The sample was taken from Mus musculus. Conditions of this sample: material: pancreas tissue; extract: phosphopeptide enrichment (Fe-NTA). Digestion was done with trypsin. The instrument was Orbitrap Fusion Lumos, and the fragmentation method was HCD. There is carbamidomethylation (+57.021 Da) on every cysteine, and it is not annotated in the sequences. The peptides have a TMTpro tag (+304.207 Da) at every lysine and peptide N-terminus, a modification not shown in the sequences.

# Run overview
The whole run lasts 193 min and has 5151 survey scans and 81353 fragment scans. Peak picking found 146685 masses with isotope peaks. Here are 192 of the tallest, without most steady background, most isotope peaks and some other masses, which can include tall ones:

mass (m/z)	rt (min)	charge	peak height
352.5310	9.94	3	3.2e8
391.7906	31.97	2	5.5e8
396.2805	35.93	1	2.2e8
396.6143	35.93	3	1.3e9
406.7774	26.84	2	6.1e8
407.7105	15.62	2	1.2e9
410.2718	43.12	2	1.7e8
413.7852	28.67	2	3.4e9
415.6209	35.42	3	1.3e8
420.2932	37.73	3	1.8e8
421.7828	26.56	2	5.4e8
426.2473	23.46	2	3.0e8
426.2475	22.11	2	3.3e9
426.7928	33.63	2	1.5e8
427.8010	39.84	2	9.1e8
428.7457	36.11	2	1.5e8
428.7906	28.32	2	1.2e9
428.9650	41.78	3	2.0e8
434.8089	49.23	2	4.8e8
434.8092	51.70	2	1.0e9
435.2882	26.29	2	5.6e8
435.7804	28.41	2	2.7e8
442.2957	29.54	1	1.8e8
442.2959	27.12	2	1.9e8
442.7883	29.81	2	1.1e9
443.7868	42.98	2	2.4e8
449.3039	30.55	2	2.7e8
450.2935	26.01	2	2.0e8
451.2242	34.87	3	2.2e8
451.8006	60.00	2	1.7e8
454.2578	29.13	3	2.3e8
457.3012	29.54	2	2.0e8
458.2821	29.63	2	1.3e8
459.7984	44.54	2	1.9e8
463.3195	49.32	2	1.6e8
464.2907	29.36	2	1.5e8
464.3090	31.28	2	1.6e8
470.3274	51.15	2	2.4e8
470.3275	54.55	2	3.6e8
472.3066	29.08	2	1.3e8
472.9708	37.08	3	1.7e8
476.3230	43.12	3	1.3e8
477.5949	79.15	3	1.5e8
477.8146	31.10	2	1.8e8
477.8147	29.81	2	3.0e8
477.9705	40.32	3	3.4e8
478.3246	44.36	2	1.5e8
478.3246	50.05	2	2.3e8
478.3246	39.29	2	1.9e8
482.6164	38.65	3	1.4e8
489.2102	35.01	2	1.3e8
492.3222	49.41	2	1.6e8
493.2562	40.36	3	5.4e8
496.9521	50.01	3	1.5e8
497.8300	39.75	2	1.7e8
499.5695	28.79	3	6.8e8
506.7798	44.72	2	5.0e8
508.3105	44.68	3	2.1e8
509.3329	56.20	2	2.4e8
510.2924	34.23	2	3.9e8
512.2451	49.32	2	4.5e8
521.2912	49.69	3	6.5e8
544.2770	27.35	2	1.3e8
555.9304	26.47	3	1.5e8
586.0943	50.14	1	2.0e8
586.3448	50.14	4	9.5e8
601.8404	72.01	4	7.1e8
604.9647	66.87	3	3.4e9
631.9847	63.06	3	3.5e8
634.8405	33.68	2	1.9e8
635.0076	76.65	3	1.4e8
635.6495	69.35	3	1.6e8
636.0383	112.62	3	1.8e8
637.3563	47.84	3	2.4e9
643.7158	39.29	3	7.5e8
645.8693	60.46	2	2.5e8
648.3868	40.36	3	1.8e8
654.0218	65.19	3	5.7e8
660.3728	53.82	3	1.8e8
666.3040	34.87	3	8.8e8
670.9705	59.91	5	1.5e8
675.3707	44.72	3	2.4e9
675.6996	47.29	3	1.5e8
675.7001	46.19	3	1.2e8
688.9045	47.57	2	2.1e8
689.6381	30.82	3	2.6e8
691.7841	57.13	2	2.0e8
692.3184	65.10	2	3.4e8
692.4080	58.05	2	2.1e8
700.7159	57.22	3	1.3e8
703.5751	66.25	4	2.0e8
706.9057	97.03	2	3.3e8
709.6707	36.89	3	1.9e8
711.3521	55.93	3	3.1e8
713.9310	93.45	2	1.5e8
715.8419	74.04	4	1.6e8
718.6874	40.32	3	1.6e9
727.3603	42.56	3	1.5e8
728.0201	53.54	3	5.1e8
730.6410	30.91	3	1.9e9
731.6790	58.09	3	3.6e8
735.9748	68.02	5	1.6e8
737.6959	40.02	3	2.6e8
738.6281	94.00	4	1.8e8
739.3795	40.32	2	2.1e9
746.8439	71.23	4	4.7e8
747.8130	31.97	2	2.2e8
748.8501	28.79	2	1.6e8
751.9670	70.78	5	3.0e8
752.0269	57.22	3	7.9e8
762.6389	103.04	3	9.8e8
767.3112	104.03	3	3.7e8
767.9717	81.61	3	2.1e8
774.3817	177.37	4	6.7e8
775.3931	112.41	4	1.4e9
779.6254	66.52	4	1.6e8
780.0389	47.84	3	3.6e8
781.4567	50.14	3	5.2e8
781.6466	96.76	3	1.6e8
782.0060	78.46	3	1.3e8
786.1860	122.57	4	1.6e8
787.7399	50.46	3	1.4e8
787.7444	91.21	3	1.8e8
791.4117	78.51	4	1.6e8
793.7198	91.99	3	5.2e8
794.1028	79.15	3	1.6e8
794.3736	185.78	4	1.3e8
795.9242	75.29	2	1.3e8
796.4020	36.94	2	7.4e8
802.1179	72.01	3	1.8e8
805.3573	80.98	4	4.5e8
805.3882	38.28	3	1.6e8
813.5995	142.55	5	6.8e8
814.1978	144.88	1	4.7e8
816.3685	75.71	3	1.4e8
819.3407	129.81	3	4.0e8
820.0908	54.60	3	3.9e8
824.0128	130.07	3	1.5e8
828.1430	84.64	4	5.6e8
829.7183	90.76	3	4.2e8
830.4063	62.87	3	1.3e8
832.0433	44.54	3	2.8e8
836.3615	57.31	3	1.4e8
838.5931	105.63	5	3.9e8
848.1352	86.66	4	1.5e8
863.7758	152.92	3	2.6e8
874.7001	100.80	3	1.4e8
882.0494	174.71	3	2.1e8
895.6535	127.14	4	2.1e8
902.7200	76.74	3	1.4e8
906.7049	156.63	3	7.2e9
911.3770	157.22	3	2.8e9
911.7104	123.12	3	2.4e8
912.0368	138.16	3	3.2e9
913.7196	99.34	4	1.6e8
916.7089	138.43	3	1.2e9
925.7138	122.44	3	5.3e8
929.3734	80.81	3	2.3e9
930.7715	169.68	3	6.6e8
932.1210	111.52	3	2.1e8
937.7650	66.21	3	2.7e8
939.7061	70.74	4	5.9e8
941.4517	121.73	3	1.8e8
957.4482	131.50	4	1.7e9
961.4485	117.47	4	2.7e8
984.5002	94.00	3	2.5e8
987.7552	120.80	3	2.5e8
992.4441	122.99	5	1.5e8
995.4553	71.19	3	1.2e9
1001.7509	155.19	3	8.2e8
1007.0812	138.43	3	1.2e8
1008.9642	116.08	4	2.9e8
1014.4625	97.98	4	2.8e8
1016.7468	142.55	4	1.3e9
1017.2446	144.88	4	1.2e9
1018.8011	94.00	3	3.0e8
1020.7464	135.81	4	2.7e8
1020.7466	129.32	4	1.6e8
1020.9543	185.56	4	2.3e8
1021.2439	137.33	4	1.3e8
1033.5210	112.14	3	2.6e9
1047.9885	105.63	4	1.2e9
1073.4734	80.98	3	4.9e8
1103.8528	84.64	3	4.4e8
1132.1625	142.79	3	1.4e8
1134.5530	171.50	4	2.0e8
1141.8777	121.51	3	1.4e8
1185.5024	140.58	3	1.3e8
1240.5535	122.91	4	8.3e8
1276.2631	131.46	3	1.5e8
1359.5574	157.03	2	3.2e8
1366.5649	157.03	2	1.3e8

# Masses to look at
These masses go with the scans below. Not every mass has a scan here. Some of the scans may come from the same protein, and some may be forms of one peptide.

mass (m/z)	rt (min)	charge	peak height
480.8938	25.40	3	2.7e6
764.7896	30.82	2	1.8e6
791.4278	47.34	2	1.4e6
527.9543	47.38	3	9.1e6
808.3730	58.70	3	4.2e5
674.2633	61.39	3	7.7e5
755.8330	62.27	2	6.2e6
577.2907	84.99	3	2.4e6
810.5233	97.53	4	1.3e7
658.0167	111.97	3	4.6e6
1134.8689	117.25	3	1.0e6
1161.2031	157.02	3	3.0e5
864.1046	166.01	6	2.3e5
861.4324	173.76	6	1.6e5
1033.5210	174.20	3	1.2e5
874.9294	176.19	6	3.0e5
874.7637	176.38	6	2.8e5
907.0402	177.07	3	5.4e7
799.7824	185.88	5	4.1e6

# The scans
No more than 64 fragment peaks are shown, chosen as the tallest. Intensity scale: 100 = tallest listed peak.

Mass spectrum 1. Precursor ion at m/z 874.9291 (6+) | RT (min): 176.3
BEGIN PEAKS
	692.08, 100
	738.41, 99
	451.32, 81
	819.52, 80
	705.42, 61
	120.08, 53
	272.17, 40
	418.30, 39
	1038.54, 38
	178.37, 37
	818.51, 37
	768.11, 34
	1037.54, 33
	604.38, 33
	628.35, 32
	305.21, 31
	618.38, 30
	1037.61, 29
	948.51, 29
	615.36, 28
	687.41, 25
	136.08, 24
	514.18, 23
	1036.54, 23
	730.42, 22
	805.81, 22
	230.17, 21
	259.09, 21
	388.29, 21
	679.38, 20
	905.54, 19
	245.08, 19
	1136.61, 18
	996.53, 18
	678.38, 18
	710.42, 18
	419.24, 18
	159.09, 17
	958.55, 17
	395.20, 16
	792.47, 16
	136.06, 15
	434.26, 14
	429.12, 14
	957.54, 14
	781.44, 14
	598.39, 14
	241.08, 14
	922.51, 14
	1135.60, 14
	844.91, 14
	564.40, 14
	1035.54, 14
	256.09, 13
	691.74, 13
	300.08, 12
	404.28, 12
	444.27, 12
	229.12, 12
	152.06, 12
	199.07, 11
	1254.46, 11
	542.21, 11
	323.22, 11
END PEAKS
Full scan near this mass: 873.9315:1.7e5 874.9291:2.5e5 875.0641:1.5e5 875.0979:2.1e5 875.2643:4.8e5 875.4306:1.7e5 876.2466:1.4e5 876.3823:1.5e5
Fragment assignments: 451.32: y1 +K, 564.40: y2 +L, 819.52: y5 +PAS, 1037.61: y13(2+), 692.08: y13(3+), 730.42: y14(3+) +D, 768.11: y15(3+) +L, 805.81: y16(3+) +L, 418.30: b1 +L, 604.38: b2 +W, 705.42: b3 +T, 818.51: b4 +L, 905.54: b5 +S, 687.41: b3-H2O, 159.09: imm(W), 305.21: tag ion
Candidates:
1. LWTLSANDMEDDS[Phospho]VDLIDS[Phospho]DELLDPEDLKRPDPASLK isolated at M+1 (tentative, 50%)
2. LWTLS[Phospho]ANDMEDDS[Phospho]VDLIDSDELLDPEDLKRPDPASLK isolated at M+1 (doubtful, 20%)
3. LWTLS[Phospho]ANDMEDDSVDLIDS[Phospho]DELLDPEDLKRPDPASLK isolated at M+1 (doubtful, 15%)
The fragments leave the site open.
Source protein: Anamorsin (Ciapin1, Q8WTY4)

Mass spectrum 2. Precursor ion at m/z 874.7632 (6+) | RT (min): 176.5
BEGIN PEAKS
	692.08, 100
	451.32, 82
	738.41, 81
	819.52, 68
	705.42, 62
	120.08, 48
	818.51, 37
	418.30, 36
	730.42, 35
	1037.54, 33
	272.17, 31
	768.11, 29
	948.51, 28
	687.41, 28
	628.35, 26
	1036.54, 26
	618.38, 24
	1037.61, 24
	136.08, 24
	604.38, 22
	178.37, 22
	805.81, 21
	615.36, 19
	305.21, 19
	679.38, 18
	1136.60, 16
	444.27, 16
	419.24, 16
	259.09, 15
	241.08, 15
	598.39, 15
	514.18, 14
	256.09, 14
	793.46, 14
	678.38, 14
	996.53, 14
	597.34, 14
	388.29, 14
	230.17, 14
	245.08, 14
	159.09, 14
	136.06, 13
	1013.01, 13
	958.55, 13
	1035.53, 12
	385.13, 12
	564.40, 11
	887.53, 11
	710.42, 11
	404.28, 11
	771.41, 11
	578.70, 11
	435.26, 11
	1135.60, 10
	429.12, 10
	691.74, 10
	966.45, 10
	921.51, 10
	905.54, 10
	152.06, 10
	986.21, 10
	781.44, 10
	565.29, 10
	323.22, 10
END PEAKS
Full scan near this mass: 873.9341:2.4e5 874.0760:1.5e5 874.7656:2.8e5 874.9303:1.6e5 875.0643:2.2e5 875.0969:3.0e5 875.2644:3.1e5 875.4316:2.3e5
Fragment assignments: 451.32: y1 +K, 564.40: y2 +L, 819.52: y5 +PAS, 1037.61: y13(2+), 692.08: y13(3+), 730.42: y14(3+) +D, 768.11: y15(3+) +L, 805.81: y16(3+) +L, 418.30: b1 +L, 604.38: b2 +W, 705.42: b3 +T, 818.51: b4 +L, 905.54: b5 +S, 687.41: b3-H2O, 887.53: b5-H2O, 245.08: int ED, 159.09: imm(W), 305.21: tag ion
Candidates:
1. LWTLSANDMEDDS[Phospho]VDLIDS[Phospho]DELLDPEDLKRPDPASLK (tentative, 55%)
2. LWTLS[Phospho]ANDMEDDS[Phospho]VDLIDSDELLDPEDLKRPDPASLK (doubtful, 15%)
3. LWTLS[Phospho]ANDMEDDSVDLIDS[Phospho]DELLDPEDLKRPDPASLK (doubtful, 15%)
The fragments leave the site open.
Source protein: Anamorsin (Ciapin1, Q8WTY4)

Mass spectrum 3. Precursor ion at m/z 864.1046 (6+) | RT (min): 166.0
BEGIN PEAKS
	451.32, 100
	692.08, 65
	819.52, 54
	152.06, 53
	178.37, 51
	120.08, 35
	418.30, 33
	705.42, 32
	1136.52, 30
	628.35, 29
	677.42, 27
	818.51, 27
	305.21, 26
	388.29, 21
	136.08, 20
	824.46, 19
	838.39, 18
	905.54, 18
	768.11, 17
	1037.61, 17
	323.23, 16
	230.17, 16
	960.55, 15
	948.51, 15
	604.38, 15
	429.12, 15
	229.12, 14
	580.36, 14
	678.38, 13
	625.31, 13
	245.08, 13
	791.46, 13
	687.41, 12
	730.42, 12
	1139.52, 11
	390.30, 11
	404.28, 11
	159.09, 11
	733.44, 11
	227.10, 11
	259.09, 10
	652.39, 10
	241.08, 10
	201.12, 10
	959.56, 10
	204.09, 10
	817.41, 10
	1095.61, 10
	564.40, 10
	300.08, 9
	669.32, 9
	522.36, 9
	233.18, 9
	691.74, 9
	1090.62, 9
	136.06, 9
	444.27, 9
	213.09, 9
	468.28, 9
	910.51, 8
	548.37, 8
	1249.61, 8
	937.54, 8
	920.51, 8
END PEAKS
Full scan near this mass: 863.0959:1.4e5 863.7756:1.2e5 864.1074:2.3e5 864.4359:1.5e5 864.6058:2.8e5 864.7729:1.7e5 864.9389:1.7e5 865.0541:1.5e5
Fragment assignments: 451.32: y1 +K, 564.40: y2 +L, 819.52: y5 +PAS, 1037.61: y13(2+), 692.08: y13(3+), 730.42: y14(3+) +D, 768.11: y15(3+) +L, 418.30: b1 +L, 604.38: b2 +W, 705.42: b3 +T, 818.51: b4 +L, 905.54: b5 +S, 1090.62: b7 +AN, 687.41: b3-H2O, 390.30: a1, 159.09: imm(W), 305.21: tag ion
Candidates:
1. LWTLSANDM[Oxidation]EDDS[Phospho]VDLIDSDELLDPEDLKRPDPASLK (tentative, 50%)
2. LWTLSANDM[Oxidation]EDDSVDLIDS[Phospho]DELLDPEDLKRPDPASLK (tentative, 40%)
The fragments leave the site open.
Source protein: Anamorsin (Ciapin1, Q8WTY4)

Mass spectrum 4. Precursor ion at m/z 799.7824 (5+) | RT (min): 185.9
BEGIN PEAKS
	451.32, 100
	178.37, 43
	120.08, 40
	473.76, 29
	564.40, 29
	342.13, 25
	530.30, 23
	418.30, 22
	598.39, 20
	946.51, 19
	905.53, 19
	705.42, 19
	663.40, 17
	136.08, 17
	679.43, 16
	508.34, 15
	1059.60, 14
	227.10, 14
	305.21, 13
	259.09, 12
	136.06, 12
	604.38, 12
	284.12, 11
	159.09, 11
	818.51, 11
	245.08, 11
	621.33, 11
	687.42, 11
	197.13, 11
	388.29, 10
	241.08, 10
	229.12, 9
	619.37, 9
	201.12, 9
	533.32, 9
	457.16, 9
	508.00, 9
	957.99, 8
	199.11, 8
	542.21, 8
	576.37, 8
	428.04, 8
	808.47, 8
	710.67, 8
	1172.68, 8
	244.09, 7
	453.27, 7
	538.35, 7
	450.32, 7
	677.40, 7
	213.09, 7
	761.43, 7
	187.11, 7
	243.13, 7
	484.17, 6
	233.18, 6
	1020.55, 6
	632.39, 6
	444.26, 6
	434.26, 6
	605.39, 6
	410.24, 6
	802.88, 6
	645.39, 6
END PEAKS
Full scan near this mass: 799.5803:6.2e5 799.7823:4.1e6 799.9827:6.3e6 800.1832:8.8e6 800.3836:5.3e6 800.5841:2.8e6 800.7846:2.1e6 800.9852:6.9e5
Fragment assignments: 451.32: y1 +K, 564.40: y2 +L, 679.43: y3 +D, 808.47: y4 +E, 905.53: y5 +P, 453.27: y5(2+), 1020.55: y6 +D, 418.30: b1 +L, 604.38: b2 +W, 705.42: b3 +T, 818.51: b4 +L, 444.26: y5-H2O(2+), 687.42: b3-H2O, 342.13: int DPE, 457.16: int DPED, 159.09: imm(W), 305.21: tag ion
Candidates:
1. LWTLS[Phospho]ANDMEDDSVDLIDSDELLDPEDLK (leaning, 80%)
2. LWTLSANDMEDDS[Phospho]VDLIDSDELLDPEDLK (doubtful, 5%)
The fragments leave the site open.
Source protein: Anamorsin (Ciapin1, Q8WTY4)

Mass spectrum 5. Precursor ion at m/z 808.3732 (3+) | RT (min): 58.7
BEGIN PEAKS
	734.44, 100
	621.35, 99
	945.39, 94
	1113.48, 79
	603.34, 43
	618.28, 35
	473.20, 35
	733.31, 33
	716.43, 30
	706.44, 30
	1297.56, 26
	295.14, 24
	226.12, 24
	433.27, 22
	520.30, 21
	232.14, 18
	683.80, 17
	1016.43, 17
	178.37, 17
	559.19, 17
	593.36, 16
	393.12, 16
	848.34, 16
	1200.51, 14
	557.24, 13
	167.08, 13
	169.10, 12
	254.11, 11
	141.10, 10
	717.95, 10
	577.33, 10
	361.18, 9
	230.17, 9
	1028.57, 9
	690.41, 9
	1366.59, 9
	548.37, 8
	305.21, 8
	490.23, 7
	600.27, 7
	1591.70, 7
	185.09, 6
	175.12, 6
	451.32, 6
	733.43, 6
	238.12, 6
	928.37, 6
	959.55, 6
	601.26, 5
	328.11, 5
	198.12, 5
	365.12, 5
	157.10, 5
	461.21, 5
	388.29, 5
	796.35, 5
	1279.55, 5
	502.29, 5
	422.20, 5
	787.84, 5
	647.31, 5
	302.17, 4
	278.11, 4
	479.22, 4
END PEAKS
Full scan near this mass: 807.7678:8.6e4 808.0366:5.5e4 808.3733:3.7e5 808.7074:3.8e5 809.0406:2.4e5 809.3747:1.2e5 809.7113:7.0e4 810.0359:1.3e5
Fragment assignments: 175.12: y1 +R, 232.14: y2 +G, 361.18: y3 +E, 490.23: y4 +E, 618.28: y5 +Q, 733.31: y6 +D, 848.34: y7 +D, 945.39: y8 +P, 473.20: y8(2+), 1016.43: y9 +A, 1113.48: y10 +P, 557.24: y10(2+), 1200.51: y11 +S, 1297.56: y12 +P, 433.27: b1 +Q, 520.30: b2 +S, 621.35: b3 +T, 734.44: b4 +I, 959.55: b6 +PQ, 600.27: y5-H2O, 601.26: y5-NH3, 928.37: y8-NH3, 1279.55: y12-H2O, 1366.59: y13-H3PO4, 683.80: y13-H3PO4(2+), 1591.70: y15-H3PO4, 796.35: y15-H3PO4(2+), 502.29: b2-H2O, 603.34: b3-H2O, 716.43: b4-H2O, 1028.57: b7-H3PO4, 593.36: a3, 706.44: a4, 141.10: int PA-CO, 157.10: int PS-CO, 167.08: int PS-H2O, 169.10: int PA, 185.09: int PS, 198.12: int PQ-CO, 226.12: int PQ, 328.11: int PDD, 393.12: int PQS[Phospho], 305.21: tag ion
Candidates:
1. QSTIPQS[Phospho]PSPAPDDQEEGR (confident, 99%)
Source protein: 3',5'-cyclic-AMP phosphodiesterase 4D (Pde4d, Q01063)

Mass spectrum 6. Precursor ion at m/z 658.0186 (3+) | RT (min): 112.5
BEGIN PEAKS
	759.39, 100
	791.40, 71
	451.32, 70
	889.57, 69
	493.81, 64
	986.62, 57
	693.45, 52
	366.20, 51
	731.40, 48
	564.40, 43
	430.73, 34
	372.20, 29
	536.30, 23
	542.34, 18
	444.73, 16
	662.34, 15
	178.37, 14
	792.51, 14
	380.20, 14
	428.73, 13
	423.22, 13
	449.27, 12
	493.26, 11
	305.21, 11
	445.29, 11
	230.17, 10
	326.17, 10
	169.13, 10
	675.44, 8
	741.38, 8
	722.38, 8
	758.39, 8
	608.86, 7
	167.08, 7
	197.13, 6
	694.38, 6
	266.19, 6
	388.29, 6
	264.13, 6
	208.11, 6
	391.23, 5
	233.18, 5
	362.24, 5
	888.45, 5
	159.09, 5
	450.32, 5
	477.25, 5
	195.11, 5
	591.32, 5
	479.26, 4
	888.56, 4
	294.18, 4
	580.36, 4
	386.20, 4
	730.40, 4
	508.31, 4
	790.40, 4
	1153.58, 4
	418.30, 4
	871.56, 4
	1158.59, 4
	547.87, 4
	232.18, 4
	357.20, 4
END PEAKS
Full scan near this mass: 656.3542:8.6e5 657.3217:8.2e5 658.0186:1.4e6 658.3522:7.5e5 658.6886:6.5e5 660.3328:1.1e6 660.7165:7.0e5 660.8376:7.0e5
Fragment assignments: 451.32: y1 +K, 564.40: y2 +I, 693.45: y3 +E, 792.51: y4 +V, 889.57: y5 +P, 445.29: y5(2+), 986.62: y6 +P, 493.81: y6(2+), 542.34: y7(2+) +P, 362.24: b1 +G, 449.27: b2 +S, 536.30: b3 +S, 722.38: b4 +W, 675.44: y3-H2O, 871.56: y5-H2O, 791.40: b5-H3PO4, 888.45: b6-H3PO4, 508.31: a3, 694.38: a4, 169.13: int PV-CO, 195.11: int PP, 197.13: int PV, 294.18: int PPV, 326.17: int PVE, 391.23: int PPPV, 423.22: int PPVE, 159.09: imm(W), 305.21: tag ion
Candidates:
1. GSSWS[Phospho]PPPVEIK (confident, 99%)
Source protein: Protein ELYS (Ahctf1, Q8CJF7)

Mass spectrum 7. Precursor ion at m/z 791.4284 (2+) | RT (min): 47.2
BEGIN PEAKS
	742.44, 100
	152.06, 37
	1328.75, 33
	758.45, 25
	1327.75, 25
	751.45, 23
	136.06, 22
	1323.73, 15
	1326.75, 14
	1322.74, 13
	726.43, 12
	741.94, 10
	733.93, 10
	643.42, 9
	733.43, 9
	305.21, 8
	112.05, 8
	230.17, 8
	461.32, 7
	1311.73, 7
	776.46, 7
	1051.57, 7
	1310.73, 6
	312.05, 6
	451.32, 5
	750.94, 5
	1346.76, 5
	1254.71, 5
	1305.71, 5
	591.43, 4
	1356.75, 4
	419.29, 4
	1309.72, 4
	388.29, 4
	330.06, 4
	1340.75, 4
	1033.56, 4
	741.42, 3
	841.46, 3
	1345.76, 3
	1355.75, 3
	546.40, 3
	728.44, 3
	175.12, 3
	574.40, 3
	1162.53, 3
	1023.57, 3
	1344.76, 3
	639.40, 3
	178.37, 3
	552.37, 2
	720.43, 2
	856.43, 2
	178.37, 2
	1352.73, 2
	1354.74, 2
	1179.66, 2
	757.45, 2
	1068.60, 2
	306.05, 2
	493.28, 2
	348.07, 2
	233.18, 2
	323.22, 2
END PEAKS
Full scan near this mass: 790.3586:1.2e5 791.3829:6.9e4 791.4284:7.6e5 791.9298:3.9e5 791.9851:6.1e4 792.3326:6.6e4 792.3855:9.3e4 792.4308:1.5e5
Fragment assignments: 451.32: y1 +K, 552.37: y2 +T, 639.40: y3 +S, 726.43: y4 +S, 841.46: y5 +D, 461.32: b1 +R, 574.40: b2 +L, 856.43: b4 +S[Phospho]D, 1023.57: y7-H3PO4, 643.42: b3-H3PO4, 758.45: b4-H3PO4, 1033.56: b7-H3PO4, 546.40: a2, 742.44: precursor-H3PO4(2+), 305.21: tag ion
Candidates:
1. RLS[Phospho]DSSTK (confident, 99%)
Source protein: Rab11 family-interacting protein 1 (Rab11fip1, Q9D620)

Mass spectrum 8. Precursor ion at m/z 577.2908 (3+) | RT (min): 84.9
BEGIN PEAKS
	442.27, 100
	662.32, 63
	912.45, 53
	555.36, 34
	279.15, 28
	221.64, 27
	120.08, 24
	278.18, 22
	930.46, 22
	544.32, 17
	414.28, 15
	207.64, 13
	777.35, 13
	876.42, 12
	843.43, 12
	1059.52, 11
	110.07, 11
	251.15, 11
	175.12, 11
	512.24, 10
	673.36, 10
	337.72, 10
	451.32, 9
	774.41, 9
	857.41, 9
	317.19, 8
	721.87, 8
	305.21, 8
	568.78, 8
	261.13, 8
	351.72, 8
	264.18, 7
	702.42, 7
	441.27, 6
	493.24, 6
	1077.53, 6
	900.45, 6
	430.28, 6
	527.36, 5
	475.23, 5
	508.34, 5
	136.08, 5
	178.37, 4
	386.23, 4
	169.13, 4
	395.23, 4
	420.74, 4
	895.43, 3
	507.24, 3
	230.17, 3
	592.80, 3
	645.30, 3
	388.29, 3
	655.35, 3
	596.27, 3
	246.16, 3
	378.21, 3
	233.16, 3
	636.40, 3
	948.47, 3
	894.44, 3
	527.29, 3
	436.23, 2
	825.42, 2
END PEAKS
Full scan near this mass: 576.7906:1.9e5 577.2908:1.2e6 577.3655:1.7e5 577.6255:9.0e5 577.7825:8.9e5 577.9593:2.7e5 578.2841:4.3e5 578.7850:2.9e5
Fragment assignments: 175.12: y1 +R, 246.16: y2 +A, 317.19: y3 +A, 430.28: y4 +L, 544.32: y5 +N, 673.36: y6 +E, 774.41: y7 +T, 442.27: b1 +H, 221.64: b1(2+), 555.36: b2 +L, 278.18: b2(2+), 702.42: b3 +F, 351.72: b3(2+), 395.23: b4(2+) +S, 527.29: y5-NH3, 655.35: y6-H2O, 843.43: y8-H3PO4, 930.46: y9-H3PO4, 1077.53: y10-H3PO4, 386.23: b4-H2O(2+), 414.28: a1, 527.36: a2, 110.07: imm(H), 120.08: imm(F), 305.21: tag ion
Candidates:
1. HLFSS[Phospho]TENLAAR (leaning, 70%)
2. HLFS[Phospho]STENLAAR (doubtful, 30%)
The fragments leave the site open.
Source protein: Rab11 family-interacting protein 1 (Rab11fip1, Q9D620)

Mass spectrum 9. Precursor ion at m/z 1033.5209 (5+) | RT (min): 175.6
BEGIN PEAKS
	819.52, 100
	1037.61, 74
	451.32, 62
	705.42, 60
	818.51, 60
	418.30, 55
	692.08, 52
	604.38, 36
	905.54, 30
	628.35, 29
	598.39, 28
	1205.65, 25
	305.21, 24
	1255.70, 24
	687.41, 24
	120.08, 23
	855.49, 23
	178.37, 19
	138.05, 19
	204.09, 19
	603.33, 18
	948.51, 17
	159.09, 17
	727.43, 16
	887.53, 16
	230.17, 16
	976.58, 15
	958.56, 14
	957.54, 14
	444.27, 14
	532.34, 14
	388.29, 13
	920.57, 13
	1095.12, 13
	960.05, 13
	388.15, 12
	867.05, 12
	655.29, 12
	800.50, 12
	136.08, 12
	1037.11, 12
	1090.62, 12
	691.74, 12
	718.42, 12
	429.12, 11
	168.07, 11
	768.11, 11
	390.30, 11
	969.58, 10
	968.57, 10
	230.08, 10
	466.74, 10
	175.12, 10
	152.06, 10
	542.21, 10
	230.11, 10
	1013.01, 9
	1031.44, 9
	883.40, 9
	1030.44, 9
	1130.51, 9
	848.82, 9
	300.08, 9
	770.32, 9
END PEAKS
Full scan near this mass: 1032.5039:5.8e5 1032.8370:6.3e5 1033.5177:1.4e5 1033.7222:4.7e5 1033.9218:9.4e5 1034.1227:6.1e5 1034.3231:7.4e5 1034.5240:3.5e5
Fragment assignments: 451.32: y1 +K, 819.52: y5, 867.05: y10(2+), 1037.61: y13(2+) +PED, 692.08: y13(3+), 1095.12: y14(2+) +D, 768.11: y15(3+) +L, 848.82: y17(3+) +EL, 418.30: b1 +L, 604.38: b2 +W, 705.42: b3 +T, 818.51: b4 +L, 905.54: b5 +S, 976.58: b6 +A, 1090.62: b7 +N, 1205.65: b8 +D, 687.41: b3-H2O, 800.50: b4-H2O, 887.53: b5-H2O, 958.56: b6-H2O, 390.30: a1, 230.08: int ND, 388.15: int SAND, 159.09: imm(W), 305.21: tag ion
Candidates:
1. LWTLSANDMEDDS[Phospho]VDLIDSDELLDPEDLKRPDPASLK (tentative, 50%)
2. LWTLSANDMEDDSVDLIDS[Phospho]DELLDPEDLKRPDPASLK (tentative, 40%)
The fragments leave the site open.
Source protein: Anamorsin (Ciapin1, Q8WTY4)

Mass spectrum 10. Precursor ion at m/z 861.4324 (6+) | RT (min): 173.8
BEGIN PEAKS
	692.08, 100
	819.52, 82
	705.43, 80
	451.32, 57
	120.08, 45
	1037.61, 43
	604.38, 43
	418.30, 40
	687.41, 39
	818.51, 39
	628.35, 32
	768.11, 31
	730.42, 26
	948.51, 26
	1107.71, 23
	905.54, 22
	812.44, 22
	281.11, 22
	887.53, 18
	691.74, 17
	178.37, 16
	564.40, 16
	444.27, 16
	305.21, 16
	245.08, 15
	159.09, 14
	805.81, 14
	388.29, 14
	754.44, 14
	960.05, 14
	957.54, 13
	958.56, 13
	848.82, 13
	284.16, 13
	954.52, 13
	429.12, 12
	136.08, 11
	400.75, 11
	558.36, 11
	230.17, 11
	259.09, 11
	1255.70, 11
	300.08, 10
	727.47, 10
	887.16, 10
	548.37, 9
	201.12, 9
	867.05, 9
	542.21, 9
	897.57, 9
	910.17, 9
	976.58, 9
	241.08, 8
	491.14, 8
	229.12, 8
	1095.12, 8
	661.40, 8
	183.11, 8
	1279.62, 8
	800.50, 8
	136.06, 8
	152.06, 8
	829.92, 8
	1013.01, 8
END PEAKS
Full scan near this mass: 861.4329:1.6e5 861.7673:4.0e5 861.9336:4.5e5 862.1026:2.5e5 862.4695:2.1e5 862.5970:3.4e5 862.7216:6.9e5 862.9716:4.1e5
Fragment assignments: 451.32: y1 +K, 564.40: y2 +L, 819.52: y5 +PAS, 867.05: y10(2+), 1037.61: y13(2+) +PED, 692.08: y13(3+), 1095.12: y14(2+) +D, 730.42: y14(3+), 768.11: y15(3+) +L, 805.81: y16(3+) +L, 848.82: y17(3+) +E, 887.16: y18(3+) +D, 954.52: y20(3+) +DS, 418.30: b1 +L, 604.38: b2 +W, 705.43: b3 +T, 818.51: b4 +L, 905.54: b5 +S, 976.58: b6 +A, 687.41: b3-H2O, 800.50: b4-H2O, 887.53: b5-H2O, 958.56: b6-H2O, 183.11: int LS-H2O, 201.12: int LS, 229.12: int DL, 245.08: int ED, 491.14: int DMED, 159.09: imm(W), 305.21: tag ion
Candidates:
1. LWTLSANDMEDDS[Phospho]VDLIDSDELLDPEDLKRPDPASLK (tentative, 50%)
2. LWTLSANDMEDDSVDLIDS[Phospho]DELLDPEDLKRPDPASLK (tentative, 40%)
The fragments leave the site open.
Source protein: Anamorsin (Ciapin1, Q8WTY4)

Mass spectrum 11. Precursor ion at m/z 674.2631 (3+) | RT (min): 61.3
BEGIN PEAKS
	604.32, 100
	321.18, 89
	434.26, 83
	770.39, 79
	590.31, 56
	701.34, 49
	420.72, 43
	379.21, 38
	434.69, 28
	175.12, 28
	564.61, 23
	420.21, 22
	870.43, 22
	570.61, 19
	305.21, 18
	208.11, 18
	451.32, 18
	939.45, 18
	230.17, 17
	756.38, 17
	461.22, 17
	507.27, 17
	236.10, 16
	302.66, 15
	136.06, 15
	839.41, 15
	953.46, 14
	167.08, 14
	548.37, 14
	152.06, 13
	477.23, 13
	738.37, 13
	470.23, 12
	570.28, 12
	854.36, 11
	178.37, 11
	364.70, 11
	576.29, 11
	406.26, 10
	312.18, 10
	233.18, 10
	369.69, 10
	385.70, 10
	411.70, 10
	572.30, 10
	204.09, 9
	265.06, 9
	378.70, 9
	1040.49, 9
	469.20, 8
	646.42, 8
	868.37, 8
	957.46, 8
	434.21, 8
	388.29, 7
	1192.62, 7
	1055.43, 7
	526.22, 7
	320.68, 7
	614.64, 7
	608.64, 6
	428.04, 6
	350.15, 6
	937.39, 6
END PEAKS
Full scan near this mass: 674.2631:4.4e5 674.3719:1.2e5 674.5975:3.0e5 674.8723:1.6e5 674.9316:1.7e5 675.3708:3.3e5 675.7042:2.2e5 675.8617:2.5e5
Fragment assignments: 175.12: y1 +R, 379.21: y3 +GF, 507.27: y4 +Q, 604.32: y5 +P, 302.66: y5(2+), 868.37: y7 +PS[Phospho], 434.69: y7(2+), 434.26: b1 +E, 770.39: y7-H3PO4, 385.70: y7-H3PO4(2+), 937.39: y8-H3PO4, 469.20: y8-H3PO4(2+), 526.22: y9-H3PO4(2+), 590.31: b3-H3PO4, 854.36: b5-H2O, 1055.43: b7-H3PO4, 406.26: a1, 265.06: int S[Phospho]P, 305.21: tag ion
Candidates:
1. ESS[Phospho]PSNS[Phospho]PS[Phospho]PQGFR (leaning, 80%)
2. ES[Phospho]SPSNS[Phospho]PS[Phospho]PQGFR (doubtful, 15%)
The fragments leave the site open.
Source protein: Rab11 family-interacting protein 1 (Rab11fip1, Q9D620)

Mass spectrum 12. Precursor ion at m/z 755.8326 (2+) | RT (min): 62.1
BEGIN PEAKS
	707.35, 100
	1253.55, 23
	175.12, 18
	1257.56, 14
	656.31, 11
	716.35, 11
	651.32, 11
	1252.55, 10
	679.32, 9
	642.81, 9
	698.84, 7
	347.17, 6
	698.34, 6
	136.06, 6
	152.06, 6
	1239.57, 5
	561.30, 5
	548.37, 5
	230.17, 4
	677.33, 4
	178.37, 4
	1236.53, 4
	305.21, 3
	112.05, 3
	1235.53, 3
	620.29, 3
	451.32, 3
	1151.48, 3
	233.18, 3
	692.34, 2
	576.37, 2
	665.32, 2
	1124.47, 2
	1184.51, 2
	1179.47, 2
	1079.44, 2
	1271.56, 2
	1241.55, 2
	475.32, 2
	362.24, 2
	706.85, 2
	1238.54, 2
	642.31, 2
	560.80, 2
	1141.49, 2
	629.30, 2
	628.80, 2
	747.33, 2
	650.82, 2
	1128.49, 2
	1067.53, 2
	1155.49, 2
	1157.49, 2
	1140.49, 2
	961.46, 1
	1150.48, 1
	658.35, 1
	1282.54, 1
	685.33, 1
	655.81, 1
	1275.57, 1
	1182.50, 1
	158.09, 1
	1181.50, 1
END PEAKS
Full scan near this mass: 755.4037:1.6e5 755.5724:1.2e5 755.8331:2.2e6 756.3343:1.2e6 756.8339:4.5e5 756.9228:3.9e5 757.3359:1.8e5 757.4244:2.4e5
Fragment assignments: none made
Candidates: no confident match

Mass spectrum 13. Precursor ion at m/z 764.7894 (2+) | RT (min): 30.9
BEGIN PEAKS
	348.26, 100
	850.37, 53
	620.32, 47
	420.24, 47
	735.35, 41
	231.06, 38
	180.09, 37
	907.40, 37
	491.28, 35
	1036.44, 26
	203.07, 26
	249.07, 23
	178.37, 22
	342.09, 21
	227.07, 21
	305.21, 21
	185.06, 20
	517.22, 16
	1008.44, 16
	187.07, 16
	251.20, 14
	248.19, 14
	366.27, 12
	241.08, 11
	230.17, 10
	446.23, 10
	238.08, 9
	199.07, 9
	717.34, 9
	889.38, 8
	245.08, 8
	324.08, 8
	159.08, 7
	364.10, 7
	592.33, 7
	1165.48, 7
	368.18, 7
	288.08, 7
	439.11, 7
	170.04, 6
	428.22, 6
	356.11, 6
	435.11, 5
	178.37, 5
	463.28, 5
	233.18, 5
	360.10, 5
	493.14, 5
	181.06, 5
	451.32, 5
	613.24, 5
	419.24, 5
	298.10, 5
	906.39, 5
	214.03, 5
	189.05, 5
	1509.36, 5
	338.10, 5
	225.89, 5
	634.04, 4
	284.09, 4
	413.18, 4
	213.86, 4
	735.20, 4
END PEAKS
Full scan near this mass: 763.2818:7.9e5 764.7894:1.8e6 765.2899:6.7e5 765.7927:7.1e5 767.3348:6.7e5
Fragment assignments: 249.07: y2 +DD, 364.10: y3 +D, 493.14: y4 +E, 420.24: b1 +D, 491.28: b2 +A, 620.32: b3 +E, 735.35: b4 +D, 850.37: b5 +D, 907.40: b6 +G, 1036.44: b7 +E, 1165.48: b8 +E, 231.06: y2-H2O, 717.34: b4-H2O, 889.38: b6-H2O, 463.28: a2, 592.33: a3, 1008.44: a7, 159.08: int GE-CO, 187.07: int GE, 227.07: int ED-H2O, 245.08: int ED, 288.08: int DDG, 342.09: int EDD-H2O, 360.10: int EDD, 305.21: tag ion
Candidates:
1. DAEDDGEEDDD (confident, 99%)
Source protein: Acidic leucine-rich nuclear phosphoprotein 32 family member E (Anp32e, P97822)

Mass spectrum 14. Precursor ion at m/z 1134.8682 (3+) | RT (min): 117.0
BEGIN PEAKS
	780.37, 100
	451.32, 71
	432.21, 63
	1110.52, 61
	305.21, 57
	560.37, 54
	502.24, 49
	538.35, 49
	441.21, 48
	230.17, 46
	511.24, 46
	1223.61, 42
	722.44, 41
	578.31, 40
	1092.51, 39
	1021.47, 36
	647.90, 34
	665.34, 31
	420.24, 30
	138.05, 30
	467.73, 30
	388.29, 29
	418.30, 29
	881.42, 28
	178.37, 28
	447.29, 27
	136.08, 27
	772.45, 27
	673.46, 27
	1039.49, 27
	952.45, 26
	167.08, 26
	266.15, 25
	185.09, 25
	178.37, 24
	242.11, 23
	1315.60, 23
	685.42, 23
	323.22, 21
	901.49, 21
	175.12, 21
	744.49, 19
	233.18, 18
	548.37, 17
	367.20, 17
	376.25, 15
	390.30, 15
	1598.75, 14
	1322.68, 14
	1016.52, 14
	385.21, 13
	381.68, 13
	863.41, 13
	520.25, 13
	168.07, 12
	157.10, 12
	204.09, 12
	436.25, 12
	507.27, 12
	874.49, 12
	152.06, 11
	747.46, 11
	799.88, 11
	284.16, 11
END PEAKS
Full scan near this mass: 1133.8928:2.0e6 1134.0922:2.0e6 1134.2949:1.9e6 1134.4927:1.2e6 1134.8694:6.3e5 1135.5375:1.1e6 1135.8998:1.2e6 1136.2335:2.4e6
Fragment assignments: 451.32: y1 +K, 538.35: y2 +S, 685.42: y3 +F, 772.45: y4 +S, 901.49: y5 +E, 1016.52: y6 +D, 420.24: b1 +D, 507.27: b2 +S, 578.31: b3 +A, 665.34: b4 +S, 780.37: b5 +D, 881.42: b6 +T, 952.45: b7 +A, 1039.49: b8 +S, 1110.52: b9 +A, 1223.61: b10 +I, 1322.68: b11 +V, 1315.60: y9-H3PO4, 1598.75: y12-H3PO4, 799.88: y12-H3PO4(2+), 863.41: b6-H2O, 1021.47: b8-H2O, 1092.51: b9-H2O, 157.10: int PS-CO, 167.08: int PS-H2O, 185.09: int PS, 266.15: int VPS-H2O, 284.16: int VPS, 385.21: int PSVT, 305.21: tag ion
Candidates:
1. DSASDTASAIVPSVTPSVDS[Phospho]DDESFSK (leaning, 80%)
2. DSASDTASAIVPSVTPS[Phospho]VDSDDESFSK (doubtful, 15%)
The fragments leave the site open.
Source protein: Rab11 family-interacting protein 1 (Rab11fip1, Q9D620)

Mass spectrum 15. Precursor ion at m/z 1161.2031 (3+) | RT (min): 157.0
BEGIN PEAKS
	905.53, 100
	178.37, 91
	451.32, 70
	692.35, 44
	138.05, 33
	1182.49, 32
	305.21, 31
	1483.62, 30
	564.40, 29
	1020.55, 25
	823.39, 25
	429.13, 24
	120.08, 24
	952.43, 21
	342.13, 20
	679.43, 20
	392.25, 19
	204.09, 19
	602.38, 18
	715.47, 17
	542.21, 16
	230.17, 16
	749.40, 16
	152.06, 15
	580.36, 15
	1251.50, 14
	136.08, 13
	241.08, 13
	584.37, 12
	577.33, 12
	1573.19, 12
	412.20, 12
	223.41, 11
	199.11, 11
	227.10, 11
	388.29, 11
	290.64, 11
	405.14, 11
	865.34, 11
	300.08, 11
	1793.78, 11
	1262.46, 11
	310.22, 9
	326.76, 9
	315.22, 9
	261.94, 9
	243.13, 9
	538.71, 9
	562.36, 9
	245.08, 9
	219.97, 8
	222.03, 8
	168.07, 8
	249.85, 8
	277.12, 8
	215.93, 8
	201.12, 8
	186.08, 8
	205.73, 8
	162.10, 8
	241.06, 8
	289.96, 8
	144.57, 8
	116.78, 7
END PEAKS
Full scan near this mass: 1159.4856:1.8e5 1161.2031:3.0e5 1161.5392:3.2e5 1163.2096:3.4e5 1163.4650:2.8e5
Fragment assignments: 451.32: y1 +K, 564.40: y2 +L, 679.43: y3 +D, 905.53: y5 +PE, 1020.55: y6 +D, 392.25: b1 +S, 577.33: b3 +AN, 692.35: b4 +D, 823.39: b5 +M, 952.43: b6 +E, 1182.49: b8 +DD, 1483.62: b11 +SVD, 1251.50: b9-H2O, 342.13: int DPE, 305.21: tag ion
Candidates:
1. SANDMEDDSVDLIDS[Phospho]DELLDPEDLK (fairly confident, 90%)
2. SANDMEDDS[Phospho]VDLIDSDELLDPEDLK (doubtful, 10%)
The fragments leave the site open.
Source protein: Anamorsin (Ciapin1, Q8WTY4)

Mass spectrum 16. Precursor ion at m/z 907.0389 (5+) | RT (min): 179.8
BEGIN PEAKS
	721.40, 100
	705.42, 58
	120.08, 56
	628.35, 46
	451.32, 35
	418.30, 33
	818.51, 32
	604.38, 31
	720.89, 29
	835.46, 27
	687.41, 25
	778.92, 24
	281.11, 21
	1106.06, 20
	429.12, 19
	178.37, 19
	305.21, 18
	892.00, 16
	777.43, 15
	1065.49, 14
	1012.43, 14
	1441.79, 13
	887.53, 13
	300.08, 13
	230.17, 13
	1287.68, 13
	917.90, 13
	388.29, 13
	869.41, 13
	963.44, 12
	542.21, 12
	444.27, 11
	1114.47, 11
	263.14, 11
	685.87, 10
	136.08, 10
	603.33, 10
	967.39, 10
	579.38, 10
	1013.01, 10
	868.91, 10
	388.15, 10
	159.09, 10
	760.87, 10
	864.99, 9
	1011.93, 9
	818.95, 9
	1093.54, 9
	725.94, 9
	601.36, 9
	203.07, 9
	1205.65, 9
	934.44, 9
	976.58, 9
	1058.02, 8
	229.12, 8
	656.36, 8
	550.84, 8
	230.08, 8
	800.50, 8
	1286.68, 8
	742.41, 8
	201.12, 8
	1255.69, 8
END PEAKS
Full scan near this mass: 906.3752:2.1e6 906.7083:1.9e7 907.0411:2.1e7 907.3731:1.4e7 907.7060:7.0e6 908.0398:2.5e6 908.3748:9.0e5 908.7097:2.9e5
Fragment assignments: 550.84: y7(2+), 1441.79: y10 +PED, 721.40: y10(2+), 778.92: y11(2+) +D, 835.46: y12(2+) +L, 892.00: y13(2+) +L, 418.30: b1 +L, 604.38: b2 +W, 705.42: b3 +T, 818.51: b4 +L, 976.58: b6 +SA, 1205.65: b8 +ND, 1106.06: y17-H3PO4(2+), 687.41: b3-H2O, 800.50: b4-H2O, 887.53: b5-H2O, 201.12: int LS, 203.07: int DS, 229.12: int DL, 230.08: int ND, 388.15: int SAND, 159.09: imm(W), 305.21: tag ion
Candidates:
1. LWTLSANDMEDDSVDLIDS[Phospho]DELLDPEDLKRPDPA (leaning, 75%)
2. LWTLSANDMEDDS[Phospho]VDLIDSDELLDPEDLKRPDPA (doubtful, 15%)
The fragments leave the site open.
Source protein: Anamorsin (Ciapin1, Q8WTY4)

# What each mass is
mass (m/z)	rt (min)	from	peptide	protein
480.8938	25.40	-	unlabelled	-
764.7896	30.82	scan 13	DAEDDGEEDDD	Anp32e
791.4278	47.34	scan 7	RLS[Phospho]DSSTK	Rab11fip1
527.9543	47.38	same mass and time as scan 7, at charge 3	RLS[Phospho]DSSTK	Rab11fip1
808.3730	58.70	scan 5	QSTIPQS[Phospho]PSPAPDDQEEGR	Pde4d
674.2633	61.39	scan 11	ESS[Phospho]PSNS[Phospho]PS[Phospho]PQGFR (site uncertain)	Rab11fip1
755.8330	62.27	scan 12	unlabelled	-
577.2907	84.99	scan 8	HLFSS[Phospho]TENLAAR (site uncertain)	Rab11fip1
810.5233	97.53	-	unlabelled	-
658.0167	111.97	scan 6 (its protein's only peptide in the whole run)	GSSWS[Phospho]PPPVEIK	Ahctf1 (rests on one peptide)
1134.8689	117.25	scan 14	DSASDTASAIVPSVTPSVDS[Phospho]DDESFSK (site uncertain)	Rab11fip1
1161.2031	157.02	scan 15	SANDMEDDSVDLIDS[Phospho]DELLDPEDLK (site uncertain)	Ciapin1
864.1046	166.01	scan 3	LWTLSANDM[Oxidation]EDDS[Phospho]VDLIDSDELLDPEDLKRPDPASLK (site uncertain)	Ciapin1
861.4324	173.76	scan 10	LWTLSANDMEDDS[Phospho]VDLIDSDELLDPEDLKRPDPASLK (site uncertain)	Ciapin1
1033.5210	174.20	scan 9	LWTLSANDMEDDS[Phospho]VDLIDSDELLDPEDLKRPDPASLK (site uncertain)	Ciapin1
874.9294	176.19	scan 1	LWTLSANDMEDDS[Phospho]VDLIDS[Phospho]DELLDPEDLKRPDPASLK isolated at M+1 (site uncertain)	Ciapin1
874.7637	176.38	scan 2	LWTLSANDMEDDS[Phospho]VDLIDS[Phospho]DELLDPEDLKRPDPASLK (site uncertain)	Ciapin1
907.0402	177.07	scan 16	LWTLSANDMEDDSVDLIDS[Phospho]DELLDPEDLKRPDPA (site uncertain)	Ciapin1
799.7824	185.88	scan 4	LWTLS[Phospho]ANDMEDDSVDLIDSDELLDPEDLK (site uncertain)	Ciapin1

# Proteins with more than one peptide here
- Scans 1, 2, 3, 4, 9, 10, 15 and 16: 4 peptides of Anamorsin (Ciapin1, Q8WTY4). These scans cover residues 195-231 of its 309 residues.
- Scans 7, 8, 11 and 14: 4 peptides of Rab11 family-interacting protein 1 (Rab11fip1, Q9D620). These scans cover residues 185-211, 338-351, 354-365 and 381-388 of its 645 residues.